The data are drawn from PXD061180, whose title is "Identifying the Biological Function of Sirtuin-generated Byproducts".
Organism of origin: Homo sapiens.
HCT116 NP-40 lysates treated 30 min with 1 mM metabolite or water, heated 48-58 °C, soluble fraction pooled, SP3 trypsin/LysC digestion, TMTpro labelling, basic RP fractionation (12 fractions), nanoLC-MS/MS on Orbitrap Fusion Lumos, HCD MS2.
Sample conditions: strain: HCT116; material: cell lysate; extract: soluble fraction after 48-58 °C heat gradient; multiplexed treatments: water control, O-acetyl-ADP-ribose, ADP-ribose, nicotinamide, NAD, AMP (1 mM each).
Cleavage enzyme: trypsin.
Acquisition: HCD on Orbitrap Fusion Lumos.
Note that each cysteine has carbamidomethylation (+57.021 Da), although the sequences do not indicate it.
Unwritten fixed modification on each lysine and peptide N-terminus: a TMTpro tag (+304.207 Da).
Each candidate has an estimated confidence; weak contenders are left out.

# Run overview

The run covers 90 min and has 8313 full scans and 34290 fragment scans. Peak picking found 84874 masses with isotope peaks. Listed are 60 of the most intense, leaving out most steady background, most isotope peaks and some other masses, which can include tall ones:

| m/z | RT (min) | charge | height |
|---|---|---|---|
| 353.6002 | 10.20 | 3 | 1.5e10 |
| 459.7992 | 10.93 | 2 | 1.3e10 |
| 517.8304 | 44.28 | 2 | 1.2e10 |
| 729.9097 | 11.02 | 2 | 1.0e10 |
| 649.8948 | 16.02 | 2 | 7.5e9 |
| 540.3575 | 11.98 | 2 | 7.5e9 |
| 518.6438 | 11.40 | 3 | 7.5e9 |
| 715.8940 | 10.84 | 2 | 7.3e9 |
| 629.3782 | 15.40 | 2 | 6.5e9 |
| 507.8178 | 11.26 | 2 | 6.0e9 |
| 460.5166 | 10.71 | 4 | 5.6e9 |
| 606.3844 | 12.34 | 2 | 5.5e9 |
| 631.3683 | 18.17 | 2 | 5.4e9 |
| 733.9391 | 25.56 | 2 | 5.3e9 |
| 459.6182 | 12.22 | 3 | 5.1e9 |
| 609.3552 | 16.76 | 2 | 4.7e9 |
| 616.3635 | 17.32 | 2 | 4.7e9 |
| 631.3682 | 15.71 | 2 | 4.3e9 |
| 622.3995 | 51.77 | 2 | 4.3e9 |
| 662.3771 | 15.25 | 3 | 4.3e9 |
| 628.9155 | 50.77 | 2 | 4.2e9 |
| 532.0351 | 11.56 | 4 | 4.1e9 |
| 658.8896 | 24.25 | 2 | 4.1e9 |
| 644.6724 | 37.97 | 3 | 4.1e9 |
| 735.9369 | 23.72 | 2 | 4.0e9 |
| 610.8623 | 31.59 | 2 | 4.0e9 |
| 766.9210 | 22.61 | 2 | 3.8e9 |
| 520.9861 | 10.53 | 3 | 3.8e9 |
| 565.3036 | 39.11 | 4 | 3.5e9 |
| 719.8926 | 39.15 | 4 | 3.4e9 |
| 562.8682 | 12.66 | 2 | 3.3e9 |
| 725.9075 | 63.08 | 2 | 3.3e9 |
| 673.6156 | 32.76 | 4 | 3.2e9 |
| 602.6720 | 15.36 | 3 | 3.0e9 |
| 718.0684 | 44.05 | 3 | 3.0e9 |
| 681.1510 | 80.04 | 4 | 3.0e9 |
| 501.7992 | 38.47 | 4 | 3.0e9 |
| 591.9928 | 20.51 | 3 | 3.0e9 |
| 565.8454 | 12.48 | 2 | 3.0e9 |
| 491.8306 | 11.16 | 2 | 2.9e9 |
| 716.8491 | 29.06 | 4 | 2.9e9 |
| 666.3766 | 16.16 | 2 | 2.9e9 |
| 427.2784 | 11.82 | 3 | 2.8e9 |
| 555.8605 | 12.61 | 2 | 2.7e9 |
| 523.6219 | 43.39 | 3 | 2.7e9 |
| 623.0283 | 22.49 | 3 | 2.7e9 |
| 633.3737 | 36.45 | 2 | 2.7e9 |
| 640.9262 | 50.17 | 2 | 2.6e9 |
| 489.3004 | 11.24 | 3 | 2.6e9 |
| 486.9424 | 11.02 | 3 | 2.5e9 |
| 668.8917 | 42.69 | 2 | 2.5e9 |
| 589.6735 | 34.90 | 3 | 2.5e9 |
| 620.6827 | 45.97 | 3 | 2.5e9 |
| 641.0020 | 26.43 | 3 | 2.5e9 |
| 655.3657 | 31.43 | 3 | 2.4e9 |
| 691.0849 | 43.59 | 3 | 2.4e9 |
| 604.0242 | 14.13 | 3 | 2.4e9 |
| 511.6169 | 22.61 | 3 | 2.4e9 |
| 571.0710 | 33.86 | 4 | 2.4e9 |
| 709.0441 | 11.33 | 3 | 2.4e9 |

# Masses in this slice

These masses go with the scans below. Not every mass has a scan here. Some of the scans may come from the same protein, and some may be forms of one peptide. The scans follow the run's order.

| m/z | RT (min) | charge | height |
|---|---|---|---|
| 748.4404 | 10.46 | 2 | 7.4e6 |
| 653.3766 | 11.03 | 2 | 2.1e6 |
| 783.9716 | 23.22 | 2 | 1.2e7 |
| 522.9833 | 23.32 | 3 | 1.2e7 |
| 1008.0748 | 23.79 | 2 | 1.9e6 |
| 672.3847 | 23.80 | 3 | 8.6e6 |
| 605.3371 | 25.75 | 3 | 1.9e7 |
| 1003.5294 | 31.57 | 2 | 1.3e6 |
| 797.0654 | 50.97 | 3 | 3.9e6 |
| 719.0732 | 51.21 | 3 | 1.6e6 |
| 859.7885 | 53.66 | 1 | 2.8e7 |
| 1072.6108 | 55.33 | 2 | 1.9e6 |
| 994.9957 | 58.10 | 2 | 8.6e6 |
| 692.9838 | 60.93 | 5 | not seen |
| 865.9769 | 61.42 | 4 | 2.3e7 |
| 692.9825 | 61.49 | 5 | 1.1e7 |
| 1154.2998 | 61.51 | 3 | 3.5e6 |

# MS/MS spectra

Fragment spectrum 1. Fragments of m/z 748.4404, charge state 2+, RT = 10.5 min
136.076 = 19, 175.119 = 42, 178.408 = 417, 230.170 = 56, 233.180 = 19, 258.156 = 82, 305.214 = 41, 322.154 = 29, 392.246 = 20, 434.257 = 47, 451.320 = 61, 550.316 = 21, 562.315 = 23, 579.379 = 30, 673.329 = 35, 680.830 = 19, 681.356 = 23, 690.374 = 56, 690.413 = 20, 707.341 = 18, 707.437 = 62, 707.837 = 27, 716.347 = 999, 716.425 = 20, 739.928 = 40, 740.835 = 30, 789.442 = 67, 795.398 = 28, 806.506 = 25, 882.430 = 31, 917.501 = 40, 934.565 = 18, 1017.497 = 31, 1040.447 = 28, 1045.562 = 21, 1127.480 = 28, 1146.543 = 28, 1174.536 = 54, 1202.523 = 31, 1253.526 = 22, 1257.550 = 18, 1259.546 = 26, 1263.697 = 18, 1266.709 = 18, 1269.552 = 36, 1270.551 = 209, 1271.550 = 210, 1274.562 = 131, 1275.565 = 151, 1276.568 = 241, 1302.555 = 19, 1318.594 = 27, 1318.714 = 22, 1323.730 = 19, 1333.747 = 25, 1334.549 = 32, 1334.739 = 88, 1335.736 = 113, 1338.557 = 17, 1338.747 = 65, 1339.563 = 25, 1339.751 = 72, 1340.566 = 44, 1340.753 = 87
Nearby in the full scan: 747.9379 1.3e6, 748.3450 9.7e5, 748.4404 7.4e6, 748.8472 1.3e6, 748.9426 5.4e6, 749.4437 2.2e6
Peptide: EQQVQQK
Confidence in the match: highly likely
From: Solute carrier family 38 member 10 (SLC38A10, Q9HBR0)
Fragment annotation: 789.442 -> b4, 707.437 -> y3, 451.320 -> y1, 690.374 -> b3, 434.257 -> b1, 305.214 -> cleaved tag, 739.928 -> precursor-NH3++, 917.501 -> b5, 579.379 -> y2, 806.506 -> y4, 562.315 -> b2, 1045.562 -> b6, 690.413 -> y3-NH3, 934.565 -> y5

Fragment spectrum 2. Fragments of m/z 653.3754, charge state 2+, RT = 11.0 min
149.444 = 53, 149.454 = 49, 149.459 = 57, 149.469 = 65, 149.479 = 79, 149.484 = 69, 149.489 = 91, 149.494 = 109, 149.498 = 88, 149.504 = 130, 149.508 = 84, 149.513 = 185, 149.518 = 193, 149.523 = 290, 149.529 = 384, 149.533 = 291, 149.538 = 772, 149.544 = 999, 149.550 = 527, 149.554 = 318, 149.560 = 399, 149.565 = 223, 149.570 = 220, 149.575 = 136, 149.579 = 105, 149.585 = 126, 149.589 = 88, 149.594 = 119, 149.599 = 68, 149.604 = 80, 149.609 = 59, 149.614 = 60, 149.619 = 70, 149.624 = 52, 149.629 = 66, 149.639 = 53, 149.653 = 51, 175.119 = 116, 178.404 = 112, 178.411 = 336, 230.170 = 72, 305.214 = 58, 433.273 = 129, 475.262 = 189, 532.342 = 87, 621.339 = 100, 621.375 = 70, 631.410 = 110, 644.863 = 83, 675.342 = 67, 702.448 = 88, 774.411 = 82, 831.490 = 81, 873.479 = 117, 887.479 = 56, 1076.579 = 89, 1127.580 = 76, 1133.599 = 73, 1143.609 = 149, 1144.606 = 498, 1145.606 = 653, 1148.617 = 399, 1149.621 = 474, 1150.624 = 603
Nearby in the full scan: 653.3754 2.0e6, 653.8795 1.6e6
Peptide: QVVAEAQTR
Confidence in the match: highly likely
From: Leucine-rich repeat-containing protein 45 (LRRC45, Q96CN5)
Fragment annotation: 475.262 -> y4, 433.273 -> b1, 873.479 -> y8, 175.119 -> y1, 631.410 -> b3, 702.448 -> b4, 532.342 -> b2, 644.863 -> precursor-NH3++, 774.411 -> y7, 831.490 -> b5, 675.342 -> y6, 305.214 -> cleaved tag

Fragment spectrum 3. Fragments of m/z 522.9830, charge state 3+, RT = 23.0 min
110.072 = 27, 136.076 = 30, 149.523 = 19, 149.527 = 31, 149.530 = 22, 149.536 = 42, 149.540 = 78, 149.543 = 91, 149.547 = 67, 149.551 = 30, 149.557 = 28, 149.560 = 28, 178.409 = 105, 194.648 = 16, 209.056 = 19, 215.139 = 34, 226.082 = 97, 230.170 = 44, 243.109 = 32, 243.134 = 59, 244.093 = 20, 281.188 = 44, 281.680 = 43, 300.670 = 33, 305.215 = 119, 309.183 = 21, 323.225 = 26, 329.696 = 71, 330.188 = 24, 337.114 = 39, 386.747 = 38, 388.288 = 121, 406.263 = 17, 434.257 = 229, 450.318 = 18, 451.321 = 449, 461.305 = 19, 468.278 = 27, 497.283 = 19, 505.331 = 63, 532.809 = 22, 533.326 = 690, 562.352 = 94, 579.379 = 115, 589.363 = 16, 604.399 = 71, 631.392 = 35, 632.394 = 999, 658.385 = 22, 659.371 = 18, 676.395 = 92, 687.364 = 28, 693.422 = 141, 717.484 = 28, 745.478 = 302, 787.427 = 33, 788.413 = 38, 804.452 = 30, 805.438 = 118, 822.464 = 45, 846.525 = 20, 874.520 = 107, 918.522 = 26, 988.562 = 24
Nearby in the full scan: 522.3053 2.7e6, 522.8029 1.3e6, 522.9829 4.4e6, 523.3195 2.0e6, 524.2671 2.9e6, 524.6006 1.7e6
Peptide: EVVLENQK
Confidence in the match: almost certain
From: Paladin (PALD1, Q9ULE6)
Fragment annotation: 632.394 -> b3, 533.326 -> b2, 451.321 -> y1, 745.478 -> b4, 434.257 -> b1, 693.422 -> y3, 305.215 -> cleaved tag, 805.438 -> y4-NH3, 579.379 -> y2, 874.520 -> b5, 226.082 -> int EN-H2O, 562.352 -> y2-NH3, 676.395 -> y3-NH3, 604.399 -> a3, 505.331 -> a2, 243.134 -> int LE, 822.464 -> y4, 281.680 -> y2-NH3++, 215.139 -> int LE-CO, 243.109 -> int NQ, 804.452 -> y4-H2O, 717.484 -> a4, 468.278 -> y5++, 918.522 -> y5-NH3, 988.562 -> b6, 244.093 -> int EN, 846.525 -> a5, 406.263 -> a1

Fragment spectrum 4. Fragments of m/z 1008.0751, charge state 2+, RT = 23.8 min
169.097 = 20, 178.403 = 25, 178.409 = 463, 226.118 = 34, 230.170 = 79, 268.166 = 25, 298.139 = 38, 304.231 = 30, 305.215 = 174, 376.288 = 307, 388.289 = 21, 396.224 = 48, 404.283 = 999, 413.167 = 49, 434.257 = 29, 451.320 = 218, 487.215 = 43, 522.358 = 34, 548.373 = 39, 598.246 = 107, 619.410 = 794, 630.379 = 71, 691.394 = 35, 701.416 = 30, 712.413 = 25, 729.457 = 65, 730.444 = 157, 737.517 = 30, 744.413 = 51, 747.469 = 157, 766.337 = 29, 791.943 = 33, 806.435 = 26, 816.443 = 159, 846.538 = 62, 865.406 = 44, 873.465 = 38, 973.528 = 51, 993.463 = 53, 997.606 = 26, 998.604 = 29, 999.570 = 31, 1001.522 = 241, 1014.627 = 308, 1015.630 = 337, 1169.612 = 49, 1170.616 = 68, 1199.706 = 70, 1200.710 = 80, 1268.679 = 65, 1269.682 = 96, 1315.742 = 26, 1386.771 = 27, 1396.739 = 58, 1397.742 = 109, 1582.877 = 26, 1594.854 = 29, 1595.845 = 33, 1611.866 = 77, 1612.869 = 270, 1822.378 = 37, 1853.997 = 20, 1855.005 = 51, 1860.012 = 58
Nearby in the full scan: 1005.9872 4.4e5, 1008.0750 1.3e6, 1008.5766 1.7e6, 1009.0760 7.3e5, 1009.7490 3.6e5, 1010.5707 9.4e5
Peptide: VPEADGQPAVQPAK
Confidence in the match: almost certain
From: Solute carrier family 38 member 10 (SLC38A10, Q9HBR0)
Fragment annotation: 404.283 -> b1, 619.410 -> y3, 1015.630 -> y7 13C, 1014.627 -> y7, 376.288 -> a1, 1001.522 -> b7, 451.320 -> y1, 305.215 -> cleaved tag, 816.443 -> b5, 730.444 -> y4-NH3, 747.469 -> y4, 598.246 -> int PEADGQ, 1269.682 -> b10 13C, 1200.710 -> y9 13C, 1611.866 -> y13, 630.379 -> b3, 1199.706 -> y9, 1170.616 -> b9 13C, 729.457 -> y4-H2O, 1268.679 -> b10, 846.538 -> y5, 1396.739 -> b11, 973.528 -> a7, 413.167 -> int PEAD, 1169.612 -> b9, 396.224 -> int QPAV, 873.465 -> b6, 298.139 -> int PEA, 226.118 -> int QP, 522.358 -> y2, 1595.845 -> y13-NH3 13C, 999.570 -> precursor-NH3++, 701.416 -> b4, 998.604 -> y7-NH3 13C, 1594.854 -> y13-NH3, 997.606 -> y7-NH3, 806.435 -> y13++, 268.166 -> int PAV, 169.097 -> int PA

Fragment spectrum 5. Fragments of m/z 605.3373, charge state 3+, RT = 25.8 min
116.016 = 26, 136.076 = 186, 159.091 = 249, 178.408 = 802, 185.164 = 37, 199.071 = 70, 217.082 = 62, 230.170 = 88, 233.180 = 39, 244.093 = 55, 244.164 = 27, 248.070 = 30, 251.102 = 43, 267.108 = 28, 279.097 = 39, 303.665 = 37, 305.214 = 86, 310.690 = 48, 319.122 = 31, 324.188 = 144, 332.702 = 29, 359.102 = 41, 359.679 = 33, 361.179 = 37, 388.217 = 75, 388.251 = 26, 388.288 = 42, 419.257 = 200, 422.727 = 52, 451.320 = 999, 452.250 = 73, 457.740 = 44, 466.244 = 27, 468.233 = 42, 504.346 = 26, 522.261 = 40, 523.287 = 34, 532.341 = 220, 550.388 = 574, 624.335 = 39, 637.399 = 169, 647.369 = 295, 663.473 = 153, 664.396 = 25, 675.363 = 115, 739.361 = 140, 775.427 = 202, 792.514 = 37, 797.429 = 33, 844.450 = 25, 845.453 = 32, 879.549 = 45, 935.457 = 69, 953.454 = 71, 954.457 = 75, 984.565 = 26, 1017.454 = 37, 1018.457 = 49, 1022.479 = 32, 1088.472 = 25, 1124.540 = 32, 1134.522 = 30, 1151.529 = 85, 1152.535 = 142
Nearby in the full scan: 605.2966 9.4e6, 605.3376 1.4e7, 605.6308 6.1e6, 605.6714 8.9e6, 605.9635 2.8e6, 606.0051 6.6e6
Peptide: NIDQCSEIVK
Confidence in the match: almost certain
From: DNA repair protein RAD50 (RAD50, Q92878)
Fragment annotation: 451.320 -> y1, 550.388 -> y2, 647.369 -> b3, 532.341 -> b2, 775.427 -> b4, 419.257 -> b1, 663.473 -> y3, 305.214 -> cleaved tag, 1151.529 -> b7, 199.071 -> int SE-H2O, 935.457 -> b5, 217.082 -> int SE, 244.093 -> int DQ, 879.549 -> y5, 792.514 -> y4, 248.070 -> int CS, 388.251 -> y4-NH3++, 504.346 -> a2

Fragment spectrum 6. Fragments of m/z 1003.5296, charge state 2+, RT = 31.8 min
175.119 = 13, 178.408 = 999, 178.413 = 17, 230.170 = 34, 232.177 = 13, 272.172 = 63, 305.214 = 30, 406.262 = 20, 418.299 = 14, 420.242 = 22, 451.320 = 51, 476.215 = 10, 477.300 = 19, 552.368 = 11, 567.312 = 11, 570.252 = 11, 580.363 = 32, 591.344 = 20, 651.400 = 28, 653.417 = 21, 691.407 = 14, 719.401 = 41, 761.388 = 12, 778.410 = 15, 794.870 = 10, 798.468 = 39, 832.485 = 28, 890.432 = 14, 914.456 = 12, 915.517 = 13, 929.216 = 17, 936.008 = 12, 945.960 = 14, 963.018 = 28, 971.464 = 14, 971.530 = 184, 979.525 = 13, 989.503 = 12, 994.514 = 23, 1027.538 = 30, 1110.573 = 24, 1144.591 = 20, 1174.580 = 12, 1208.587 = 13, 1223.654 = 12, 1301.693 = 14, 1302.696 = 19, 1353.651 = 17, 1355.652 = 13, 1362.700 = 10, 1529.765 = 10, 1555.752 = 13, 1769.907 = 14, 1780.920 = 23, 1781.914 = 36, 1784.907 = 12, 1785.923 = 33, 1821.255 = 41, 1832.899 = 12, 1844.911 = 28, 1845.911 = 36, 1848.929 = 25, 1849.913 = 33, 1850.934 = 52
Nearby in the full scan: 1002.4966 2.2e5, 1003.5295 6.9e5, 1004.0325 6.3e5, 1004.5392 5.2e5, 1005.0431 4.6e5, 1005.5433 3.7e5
Peptide: TANQLM[Oxidation]NDFAEK
Confidence in the match: almost certain
From: DNA repair protein RAD50 (RAD50, Q92878)
Fragment annotation: 971.530 -> precursor-CH4SO++, 451.320 -> y1, 719.401 -> b4, 798.468 -> y4, 580.363 -> y2, 1027.538 -> y6, 305.214 -> cleaved tag, 832.485 -> b5, 651.400 -> y3, 1110.573 -> y7-CH4SO, 1144.591 -> b8-CH4SO, 591.344 -> b3, 406.262 -> b1, 477.300 -> b2, 691.407 -> a4, 915.517 -> b6-CH4SO, 1555.752 -> b11, 1355.652 -> b9, 979.525 -> b6, 1208.587 -> b8, 1223.654 -> y8-CH4SO, 1174.580 -> y7, 1362.700 -> b10-CH4SO, 1529.765 -> y10

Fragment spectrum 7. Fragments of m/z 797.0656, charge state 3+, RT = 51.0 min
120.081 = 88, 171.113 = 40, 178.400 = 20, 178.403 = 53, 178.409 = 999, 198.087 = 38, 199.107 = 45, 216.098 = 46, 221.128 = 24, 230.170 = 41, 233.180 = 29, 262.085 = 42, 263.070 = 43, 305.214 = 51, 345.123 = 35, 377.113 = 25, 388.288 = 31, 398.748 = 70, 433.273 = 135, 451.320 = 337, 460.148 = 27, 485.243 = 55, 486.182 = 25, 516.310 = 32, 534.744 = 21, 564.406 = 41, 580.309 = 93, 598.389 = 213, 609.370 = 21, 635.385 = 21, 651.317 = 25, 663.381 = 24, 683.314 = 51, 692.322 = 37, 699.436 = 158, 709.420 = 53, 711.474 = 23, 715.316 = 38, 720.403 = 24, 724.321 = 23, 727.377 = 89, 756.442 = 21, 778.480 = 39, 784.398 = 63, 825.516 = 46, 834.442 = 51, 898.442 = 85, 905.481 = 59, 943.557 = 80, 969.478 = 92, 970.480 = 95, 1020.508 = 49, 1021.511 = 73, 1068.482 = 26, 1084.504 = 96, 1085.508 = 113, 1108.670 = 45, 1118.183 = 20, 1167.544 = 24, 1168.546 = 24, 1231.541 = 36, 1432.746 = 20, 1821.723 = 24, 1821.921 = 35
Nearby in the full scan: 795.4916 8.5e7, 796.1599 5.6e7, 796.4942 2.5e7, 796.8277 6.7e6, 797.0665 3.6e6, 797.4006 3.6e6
Peptide: QM[Oxidation]FGNADM[Oxidation]NTFPTFK
Confidence in the match: almost certain
From: ATP synthase peripheral stalk subunit F6, mitochondrial (ATP5PF, P18859)
Fragment annotation: 451.320 -> y1, 598.389 -> y2, 699.436 -> y3, 433.273 -> b1, 1085.508 -> b7 13C, 1084.504 -> b7, 970.480 -> b6 13C, 580.309 -> b2, 969.478 -> b6, 727.377 -> b3, 120.081 -> imm. F, 898.442 -> b5, 943.557 -> y5, 398.748 -> y4++, 784.398 -> b4, 905.481 -> b6-CH4SO, 305.214 -> cleaved tag, 834.442 -> b5-CH4SO, 1020.508 -> b7-CH4SO, 778.480 -> y4-H2O, 1231.541 -> b8, 516.310 -> b2-CH4SO, 377.113 -> int DM[Oxidation]N, 1167.544 -> b8-CH4SO, 1168.546 -> b8-CH4SO 13C, 663.381 -> b3-CH4SO, 720.403 -> b4-CH4SO

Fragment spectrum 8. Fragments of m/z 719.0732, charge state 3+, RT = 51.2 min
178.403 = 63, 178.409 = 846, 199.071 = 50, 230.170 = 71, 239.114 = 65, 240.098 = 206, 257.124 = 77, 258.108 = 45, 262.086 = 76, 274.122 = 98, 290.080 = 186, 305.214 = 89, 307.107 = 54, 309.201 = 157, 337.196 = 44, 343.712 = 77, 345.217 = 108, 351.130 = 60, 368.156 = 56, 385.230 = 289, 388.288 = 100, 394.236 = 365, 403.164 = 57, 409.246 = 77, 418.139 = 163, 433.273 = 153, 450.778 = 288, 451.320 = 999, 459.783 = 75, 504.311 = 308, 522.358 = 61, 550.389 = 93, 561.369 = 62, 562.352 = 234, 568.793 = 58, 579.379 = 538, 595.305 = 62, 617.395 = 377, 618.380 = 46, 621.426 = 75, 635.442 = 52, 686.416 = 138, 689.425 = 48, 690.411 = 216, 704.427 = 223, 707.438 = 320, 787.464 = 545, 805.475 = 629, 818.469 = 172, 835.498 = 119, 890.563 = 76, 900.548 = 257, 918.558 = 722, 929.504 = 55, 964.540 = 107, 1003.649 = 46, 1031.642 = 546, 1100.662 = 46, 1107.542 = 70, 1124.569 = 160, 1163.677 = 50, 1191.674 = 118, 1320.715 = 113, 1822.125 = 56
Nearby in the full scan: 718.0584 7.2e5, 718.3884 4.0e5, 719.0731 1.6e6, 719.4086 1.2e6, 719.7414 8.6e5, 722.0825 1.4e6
Peptide: QALSTLLCEQQQK
Confidence in the match: almost certain
From: Solute carrier family 38 member 10 (SLC38A10, Q9HBR0)
Fragment annotation: 451.320 -> y1, 918.558 -> b6, 805.475 -> b5, 1031.642 -> b7, 787.464 -> b5-H2O, 579.379 -> y2, 617.395 -> b3, 707.438 -> y3, 504.311 -> b2, 900.548 -> b6-H2O, 562.352 -> y2-NH3, 704.427 -> b4, 690.411 -> y3-NH3, 240.098 -> int EQ-H2O, 290.080 -> int CE, 818.469 -> y4-NH3, 418.139 -> int CEQ, 1124.569 -> y6, 433.273 -> b1, 686.416 -> b4-H2O, 835.498 -> y4, 1191.674 -> b8, 1320.715 -> b9, 964.540 -> y5, 274.122 -> int LC, 305.214 -> cleaved tag, 257.124 -> int QQ, 262.086 -> int CE-CO, 890.563 -> a6, 1107.542 -> y6-NH3, 561.369 -> y2-H2O, 403.164 -> int LCE, 1163.677 -> a8, 689.425 -> y3-H2O, 1003.649 -> a7, 258.108 -> int EQ

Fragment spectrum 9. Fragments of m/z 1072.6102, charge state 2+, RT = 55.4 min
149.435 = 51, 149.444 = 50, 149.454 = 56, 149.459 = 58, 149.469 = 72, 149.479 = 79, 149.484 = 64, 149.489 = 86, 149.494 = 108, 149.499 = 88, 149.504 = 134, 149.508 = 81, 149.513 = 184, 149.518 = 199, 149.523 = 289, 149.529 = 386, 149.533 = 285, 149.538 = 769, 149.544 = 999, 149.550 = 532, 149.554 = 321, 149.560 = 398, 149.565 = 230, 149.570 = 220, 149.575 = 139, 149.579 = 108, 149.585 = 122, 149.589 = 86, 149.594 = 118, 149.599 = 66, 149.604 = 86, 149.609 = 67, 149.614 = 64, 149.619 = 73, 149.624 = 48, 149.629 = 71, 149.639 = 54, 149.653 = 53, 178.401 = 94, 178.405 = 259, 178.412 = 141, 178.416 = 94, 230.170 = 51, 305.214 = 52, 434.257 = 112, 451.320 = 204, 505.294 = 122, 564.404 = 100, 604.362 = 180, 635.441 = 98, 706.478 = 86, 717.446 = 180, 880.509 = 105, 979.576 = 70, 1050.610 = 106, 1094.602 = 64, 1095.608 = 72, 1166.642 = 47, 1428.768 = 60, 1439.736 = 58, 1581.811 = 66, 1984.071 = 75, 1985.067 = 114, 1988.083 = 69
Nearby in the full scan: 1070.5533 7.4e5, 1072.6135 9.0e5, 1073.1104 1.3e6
Peptide: EAVLYVDSQEAALK
Confidence in the match: highly likely
From: Ketimine reductase mu-crystallin (CRYM, Q14894)
Fragment annotation: 451.320 -> y1, 604.362 -> b3, 717.446 -> b4, 505.294 -> b2, 434.257 -> b1, 1050.610 -> y7, 880.509 -> b5, 564.404 -> y2, 635.441 -> y3, 706.478 -> y4, 1095.608 -> b7 13C, 979.576 -> b6, 1094.602 -> b7, 305.214 -> cleaved tag

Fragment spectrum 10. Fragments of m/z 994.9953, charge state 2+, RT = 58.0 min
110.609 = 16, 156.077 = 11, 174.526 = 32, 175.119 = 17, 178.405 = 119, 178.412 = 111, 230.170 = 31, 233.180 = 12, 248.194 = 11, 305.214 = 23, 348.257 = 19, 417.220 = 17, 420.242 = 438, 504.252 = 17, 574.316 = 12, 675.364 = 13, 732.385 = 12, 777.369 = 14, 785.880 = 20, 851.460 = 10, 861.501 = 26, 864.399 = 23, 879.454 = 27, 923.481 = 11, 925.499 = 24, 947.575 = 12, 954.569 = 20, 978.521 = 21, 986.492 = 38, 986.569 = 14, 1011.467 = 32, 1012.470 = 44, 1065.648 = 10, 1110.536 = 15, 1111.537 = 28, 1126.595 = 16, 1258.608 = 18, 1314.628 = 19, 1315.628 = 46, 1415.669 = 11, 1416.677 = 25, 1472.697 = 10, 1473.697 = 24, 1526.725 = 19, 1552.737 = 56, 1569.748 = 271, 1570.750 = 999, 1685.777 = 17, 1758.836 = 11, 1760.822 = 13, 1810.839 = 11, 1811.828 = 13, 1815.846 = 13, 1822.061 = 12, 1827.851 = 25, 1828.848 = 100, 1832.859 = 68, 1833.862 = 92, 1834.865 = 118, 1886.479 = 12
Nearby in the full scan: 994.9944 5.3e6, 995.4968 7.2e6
Peptide: DPGTGFVFSCLSGQGR
Confidence in the match: almost certain
From: Paladin (PALD1, Q9ULE6)
Fragment annotation: 420.242 -> b1, 1569.748 -> y15, 1011.467 -> y9, 879.454 -> b6, 305.214 -> cleaved tag, 864.399 -> y8, 978.521 -> b7, 1314.628 -> y12, 504.252 -> y5, 175.119 -> y1, 417.220 -> y4, 1110.536 -> y10, 777.369 -> y7, 675.364 -> b4, 574.316 -> b3, 732.385 -> b5, 1415.669 -> y13, 851.460 -> a6, 1472.697 -> y14

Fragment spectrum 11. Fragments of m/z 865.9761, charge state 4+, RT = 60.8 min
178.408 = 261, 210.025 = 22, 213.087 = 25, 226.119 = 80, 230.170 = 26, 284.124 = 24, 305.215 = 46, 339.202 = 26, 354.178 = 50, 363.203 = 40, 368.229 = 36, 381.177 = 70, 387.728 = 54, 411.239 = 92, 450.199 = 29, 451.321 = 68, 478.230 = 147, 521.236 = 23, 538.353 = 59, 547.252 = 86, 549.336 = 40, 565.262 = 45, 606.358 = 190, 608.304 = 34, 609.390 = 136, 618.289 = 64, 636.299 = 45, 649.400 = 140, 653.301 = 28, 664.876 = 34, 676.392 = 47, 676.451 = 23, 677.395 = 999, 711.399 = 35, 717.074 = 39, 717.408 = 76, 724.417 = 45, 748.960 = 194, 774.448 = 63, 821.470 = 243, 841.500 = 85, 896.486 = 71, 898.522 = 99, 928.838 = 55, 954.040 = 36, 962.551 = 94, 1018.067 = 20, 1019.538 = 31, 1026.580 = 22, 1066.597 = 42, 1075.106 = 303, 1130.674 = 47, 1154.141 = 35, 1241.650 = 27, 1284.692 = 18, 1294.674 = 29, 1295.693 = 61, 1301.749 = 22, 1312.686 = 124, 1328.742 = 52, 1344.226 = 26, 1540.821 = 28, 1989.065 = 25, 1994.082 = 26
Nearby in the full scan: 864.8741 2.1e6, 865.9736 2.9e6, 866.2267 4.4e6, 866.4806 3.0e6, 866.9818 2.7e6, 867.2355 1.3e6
Peptide: PFGAPPPADSAPQQNGQPLRPLVPDASK
Confidence in the match: almost certain
From: PDZ and LIM domain protein 7 (PDLIM7, Q9NR12)
Fragment annotation: 677.395 -> b4, 1075.106 -> y17++, 821.470 -> y5, 748.960 -> y11++, 606.358 -> b3, 478.230 -> int PPPAD, 649.400 -> a4, 609.390 -> y3, 1312.686 -> b11, 898.522 -> y14++, 962.551 -> y15++, 411.239 -> y5++, 841.500 -> y13++, 226.119 -> int PQ, 717.408 -> y17+++ 13C, 896.486 -> y23+++, 381.177 -> int PPAD, 451.321 -> y1, 774.448 -> b5, 1295.693 -> y22++, 538.353 -> y2, 928.838 -> y24+++, 354.178 -> int PQQ, 1130.674 -> y8, 305.215 -> cleaved tag, 724.417 -> y4, 565.262 -> int PPPADS, 1066.597 -> y17-NH3++, 549.336 -> b2, 363.203 -> int APPP, 717.074 -> y17+++, 954.040 -> y15-NH3++, 1154.141 -> y19++, 1294.674 -> b11-H2O, 653.301 -> int PQQNGQ, 1241.650 -> b10, 339.202 -> int QPL, 1344.226 -> y23++, 213.087 -> int PD, 284.124 -> int PAD, 676.451 -> int PLRPLV, 1026.580 -> y16++, 1018.067 -> y16-NH3++, 1284.692 -> a11

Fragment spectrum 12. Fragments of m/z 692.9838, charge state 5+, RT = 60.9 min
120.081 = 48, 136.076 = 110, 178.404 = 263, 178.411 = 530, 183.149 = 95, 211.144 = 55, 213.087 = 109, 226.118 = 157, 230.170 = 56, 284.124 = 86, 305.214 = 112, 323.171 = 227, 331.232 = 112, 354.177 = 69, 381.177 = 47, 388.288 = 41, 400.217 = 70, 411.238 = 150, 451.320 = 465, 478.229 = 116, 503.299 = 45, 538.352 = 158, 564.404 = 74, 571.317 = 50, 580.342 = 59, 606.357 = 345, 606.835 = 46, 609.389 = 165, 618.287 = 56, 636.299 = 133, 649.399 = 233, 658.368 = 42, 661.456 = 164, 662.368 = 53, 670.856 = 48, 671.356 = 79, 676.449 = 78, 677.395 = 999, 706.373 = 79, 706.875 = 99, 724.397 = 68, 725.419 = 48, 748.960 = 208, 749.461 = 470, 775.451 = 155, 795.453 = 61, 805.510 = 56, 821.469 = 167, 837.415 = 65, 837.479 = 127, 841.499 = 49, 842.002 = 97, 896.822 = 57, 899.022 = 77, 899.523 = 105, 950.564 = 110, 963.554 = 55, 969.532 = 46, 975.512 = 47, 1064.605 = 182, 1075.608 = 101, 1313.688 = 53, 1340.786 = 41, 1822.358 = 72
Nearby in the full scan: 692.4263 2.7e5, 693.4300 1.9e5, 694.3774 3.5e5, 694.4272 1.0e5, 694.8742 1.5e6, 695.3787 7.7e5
The same neutral mass as scan 11, at another charge and at about the same time. Recurring here: scan 11's b4, y1, y2, y3, y5, y5++, y11++ and y13++.
Peptide: PFGAPPPADSAPQQNGQPLRPLVPDASK
Confidence in the match: highly likely
From: PDZ and LIM domain protein 7 (PDLIM7, Q9NR12)
Fragment annotation: 677.395 -> b4, 451.320 -> y1, 606.357 -> b3, 649.399 -> a4, 323.171 -> int GAPP, 748.960 -> y11++, 821.469 -> y5, 609.389 -> y3, 538.352 -> y2, 226.118 -> int GAP, 411.238 -> y5++, 478.229 -> int PPPAD, 305.214 -> cleaved tag, 842.002 -> y13++ 13C, 284.124 -> int PAD, 676.449 -> int PLRPLV, 354.177 -> int PQQ, 841.499 -> y13++, 120.081 -> imm. F, 381.177 -> int PPAD

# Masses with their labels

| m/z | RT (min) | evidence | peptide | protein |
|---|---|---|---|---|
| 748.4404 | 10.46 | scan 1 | EQQVQQK | SLC38A10 |
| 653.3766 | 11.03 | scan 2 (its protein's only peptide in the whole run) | QVVAEAQTR | LRRC45 (rests on one peptide) |
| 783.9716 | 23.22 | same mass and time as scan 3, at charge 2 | EVVLENQK | PALD1 |
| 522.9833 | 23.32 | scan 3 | EVVLENQK | PALD1 |
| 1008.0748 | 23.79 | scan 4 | VPEADGQPAVQPAK | SLC38A10 |
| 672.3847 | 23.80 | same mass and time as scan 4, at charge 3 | VPEADGQPAVQPAK | SLC38A10 |
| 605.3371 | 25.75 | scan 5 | NIDQCSEIVK | RAD50 |
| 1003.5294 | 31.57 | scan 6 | TANQLM[Oxidation]NDFAEK | RAD50 |
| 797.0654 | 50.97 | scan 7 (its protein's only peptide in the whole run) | QM[Oxidation]FGNADM[Oxidation]NTFPTFK | ATP5PF (rests on one peptide) |
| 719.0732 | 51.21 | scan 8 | QALSTLLCEQQQK | SLC38A10 |
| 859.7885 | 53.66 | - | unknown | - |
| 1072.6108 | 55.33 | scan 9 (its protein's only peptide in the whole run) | EAVLYVDSQEAALK | CRYM (rests on one peptide) |
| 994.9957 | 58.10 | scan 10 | DPGTGFVFSCLSGQGR | PALD1 |
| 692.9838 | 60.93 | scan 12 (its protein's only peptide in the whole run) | PFGAPPPADSAPQQNGQPLRPLVPDASK | PDLIM7 (rests on one peptide) |
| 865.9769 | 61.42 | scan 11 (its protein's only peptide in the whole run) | PFGAPPPADSAPQQNGQPLRPLVPDASK | PDLIM7 (rests on one peptide) |
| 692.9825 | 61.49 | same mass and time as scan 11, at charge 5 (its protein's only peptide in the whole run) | PFGAPPPADSAPQQNGQPLRPLVPDASK | PDLIM7 (rests on one peptide) |
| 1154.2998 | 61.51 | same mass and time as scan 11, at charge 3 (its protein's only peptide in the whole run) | PFGAPPPADSAPQQNGQPLRPLVPDASK | PDLIM7 (rests on one peptide) |

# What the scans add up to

- Scans 1, 4 and 8: 3 peptides of Solute carrier family 38 member 10 (SLC38A10, Q9HBR0). These scans cover residues 294-306, 580-593 and 707-713 of its 1119 residues.
- Scans 3 and 10: 2 peptides of Paladin (PALD1, Q9ULE6). These scans cover residues 390-397 and 652-667 of its 856 residues.
- Scans 5 and 6: 2 peptides of DNA repair protein RAD50 (RAD50, Q92878). These scans cover residues 410-421 and 1292-1301 of its 1312 residues.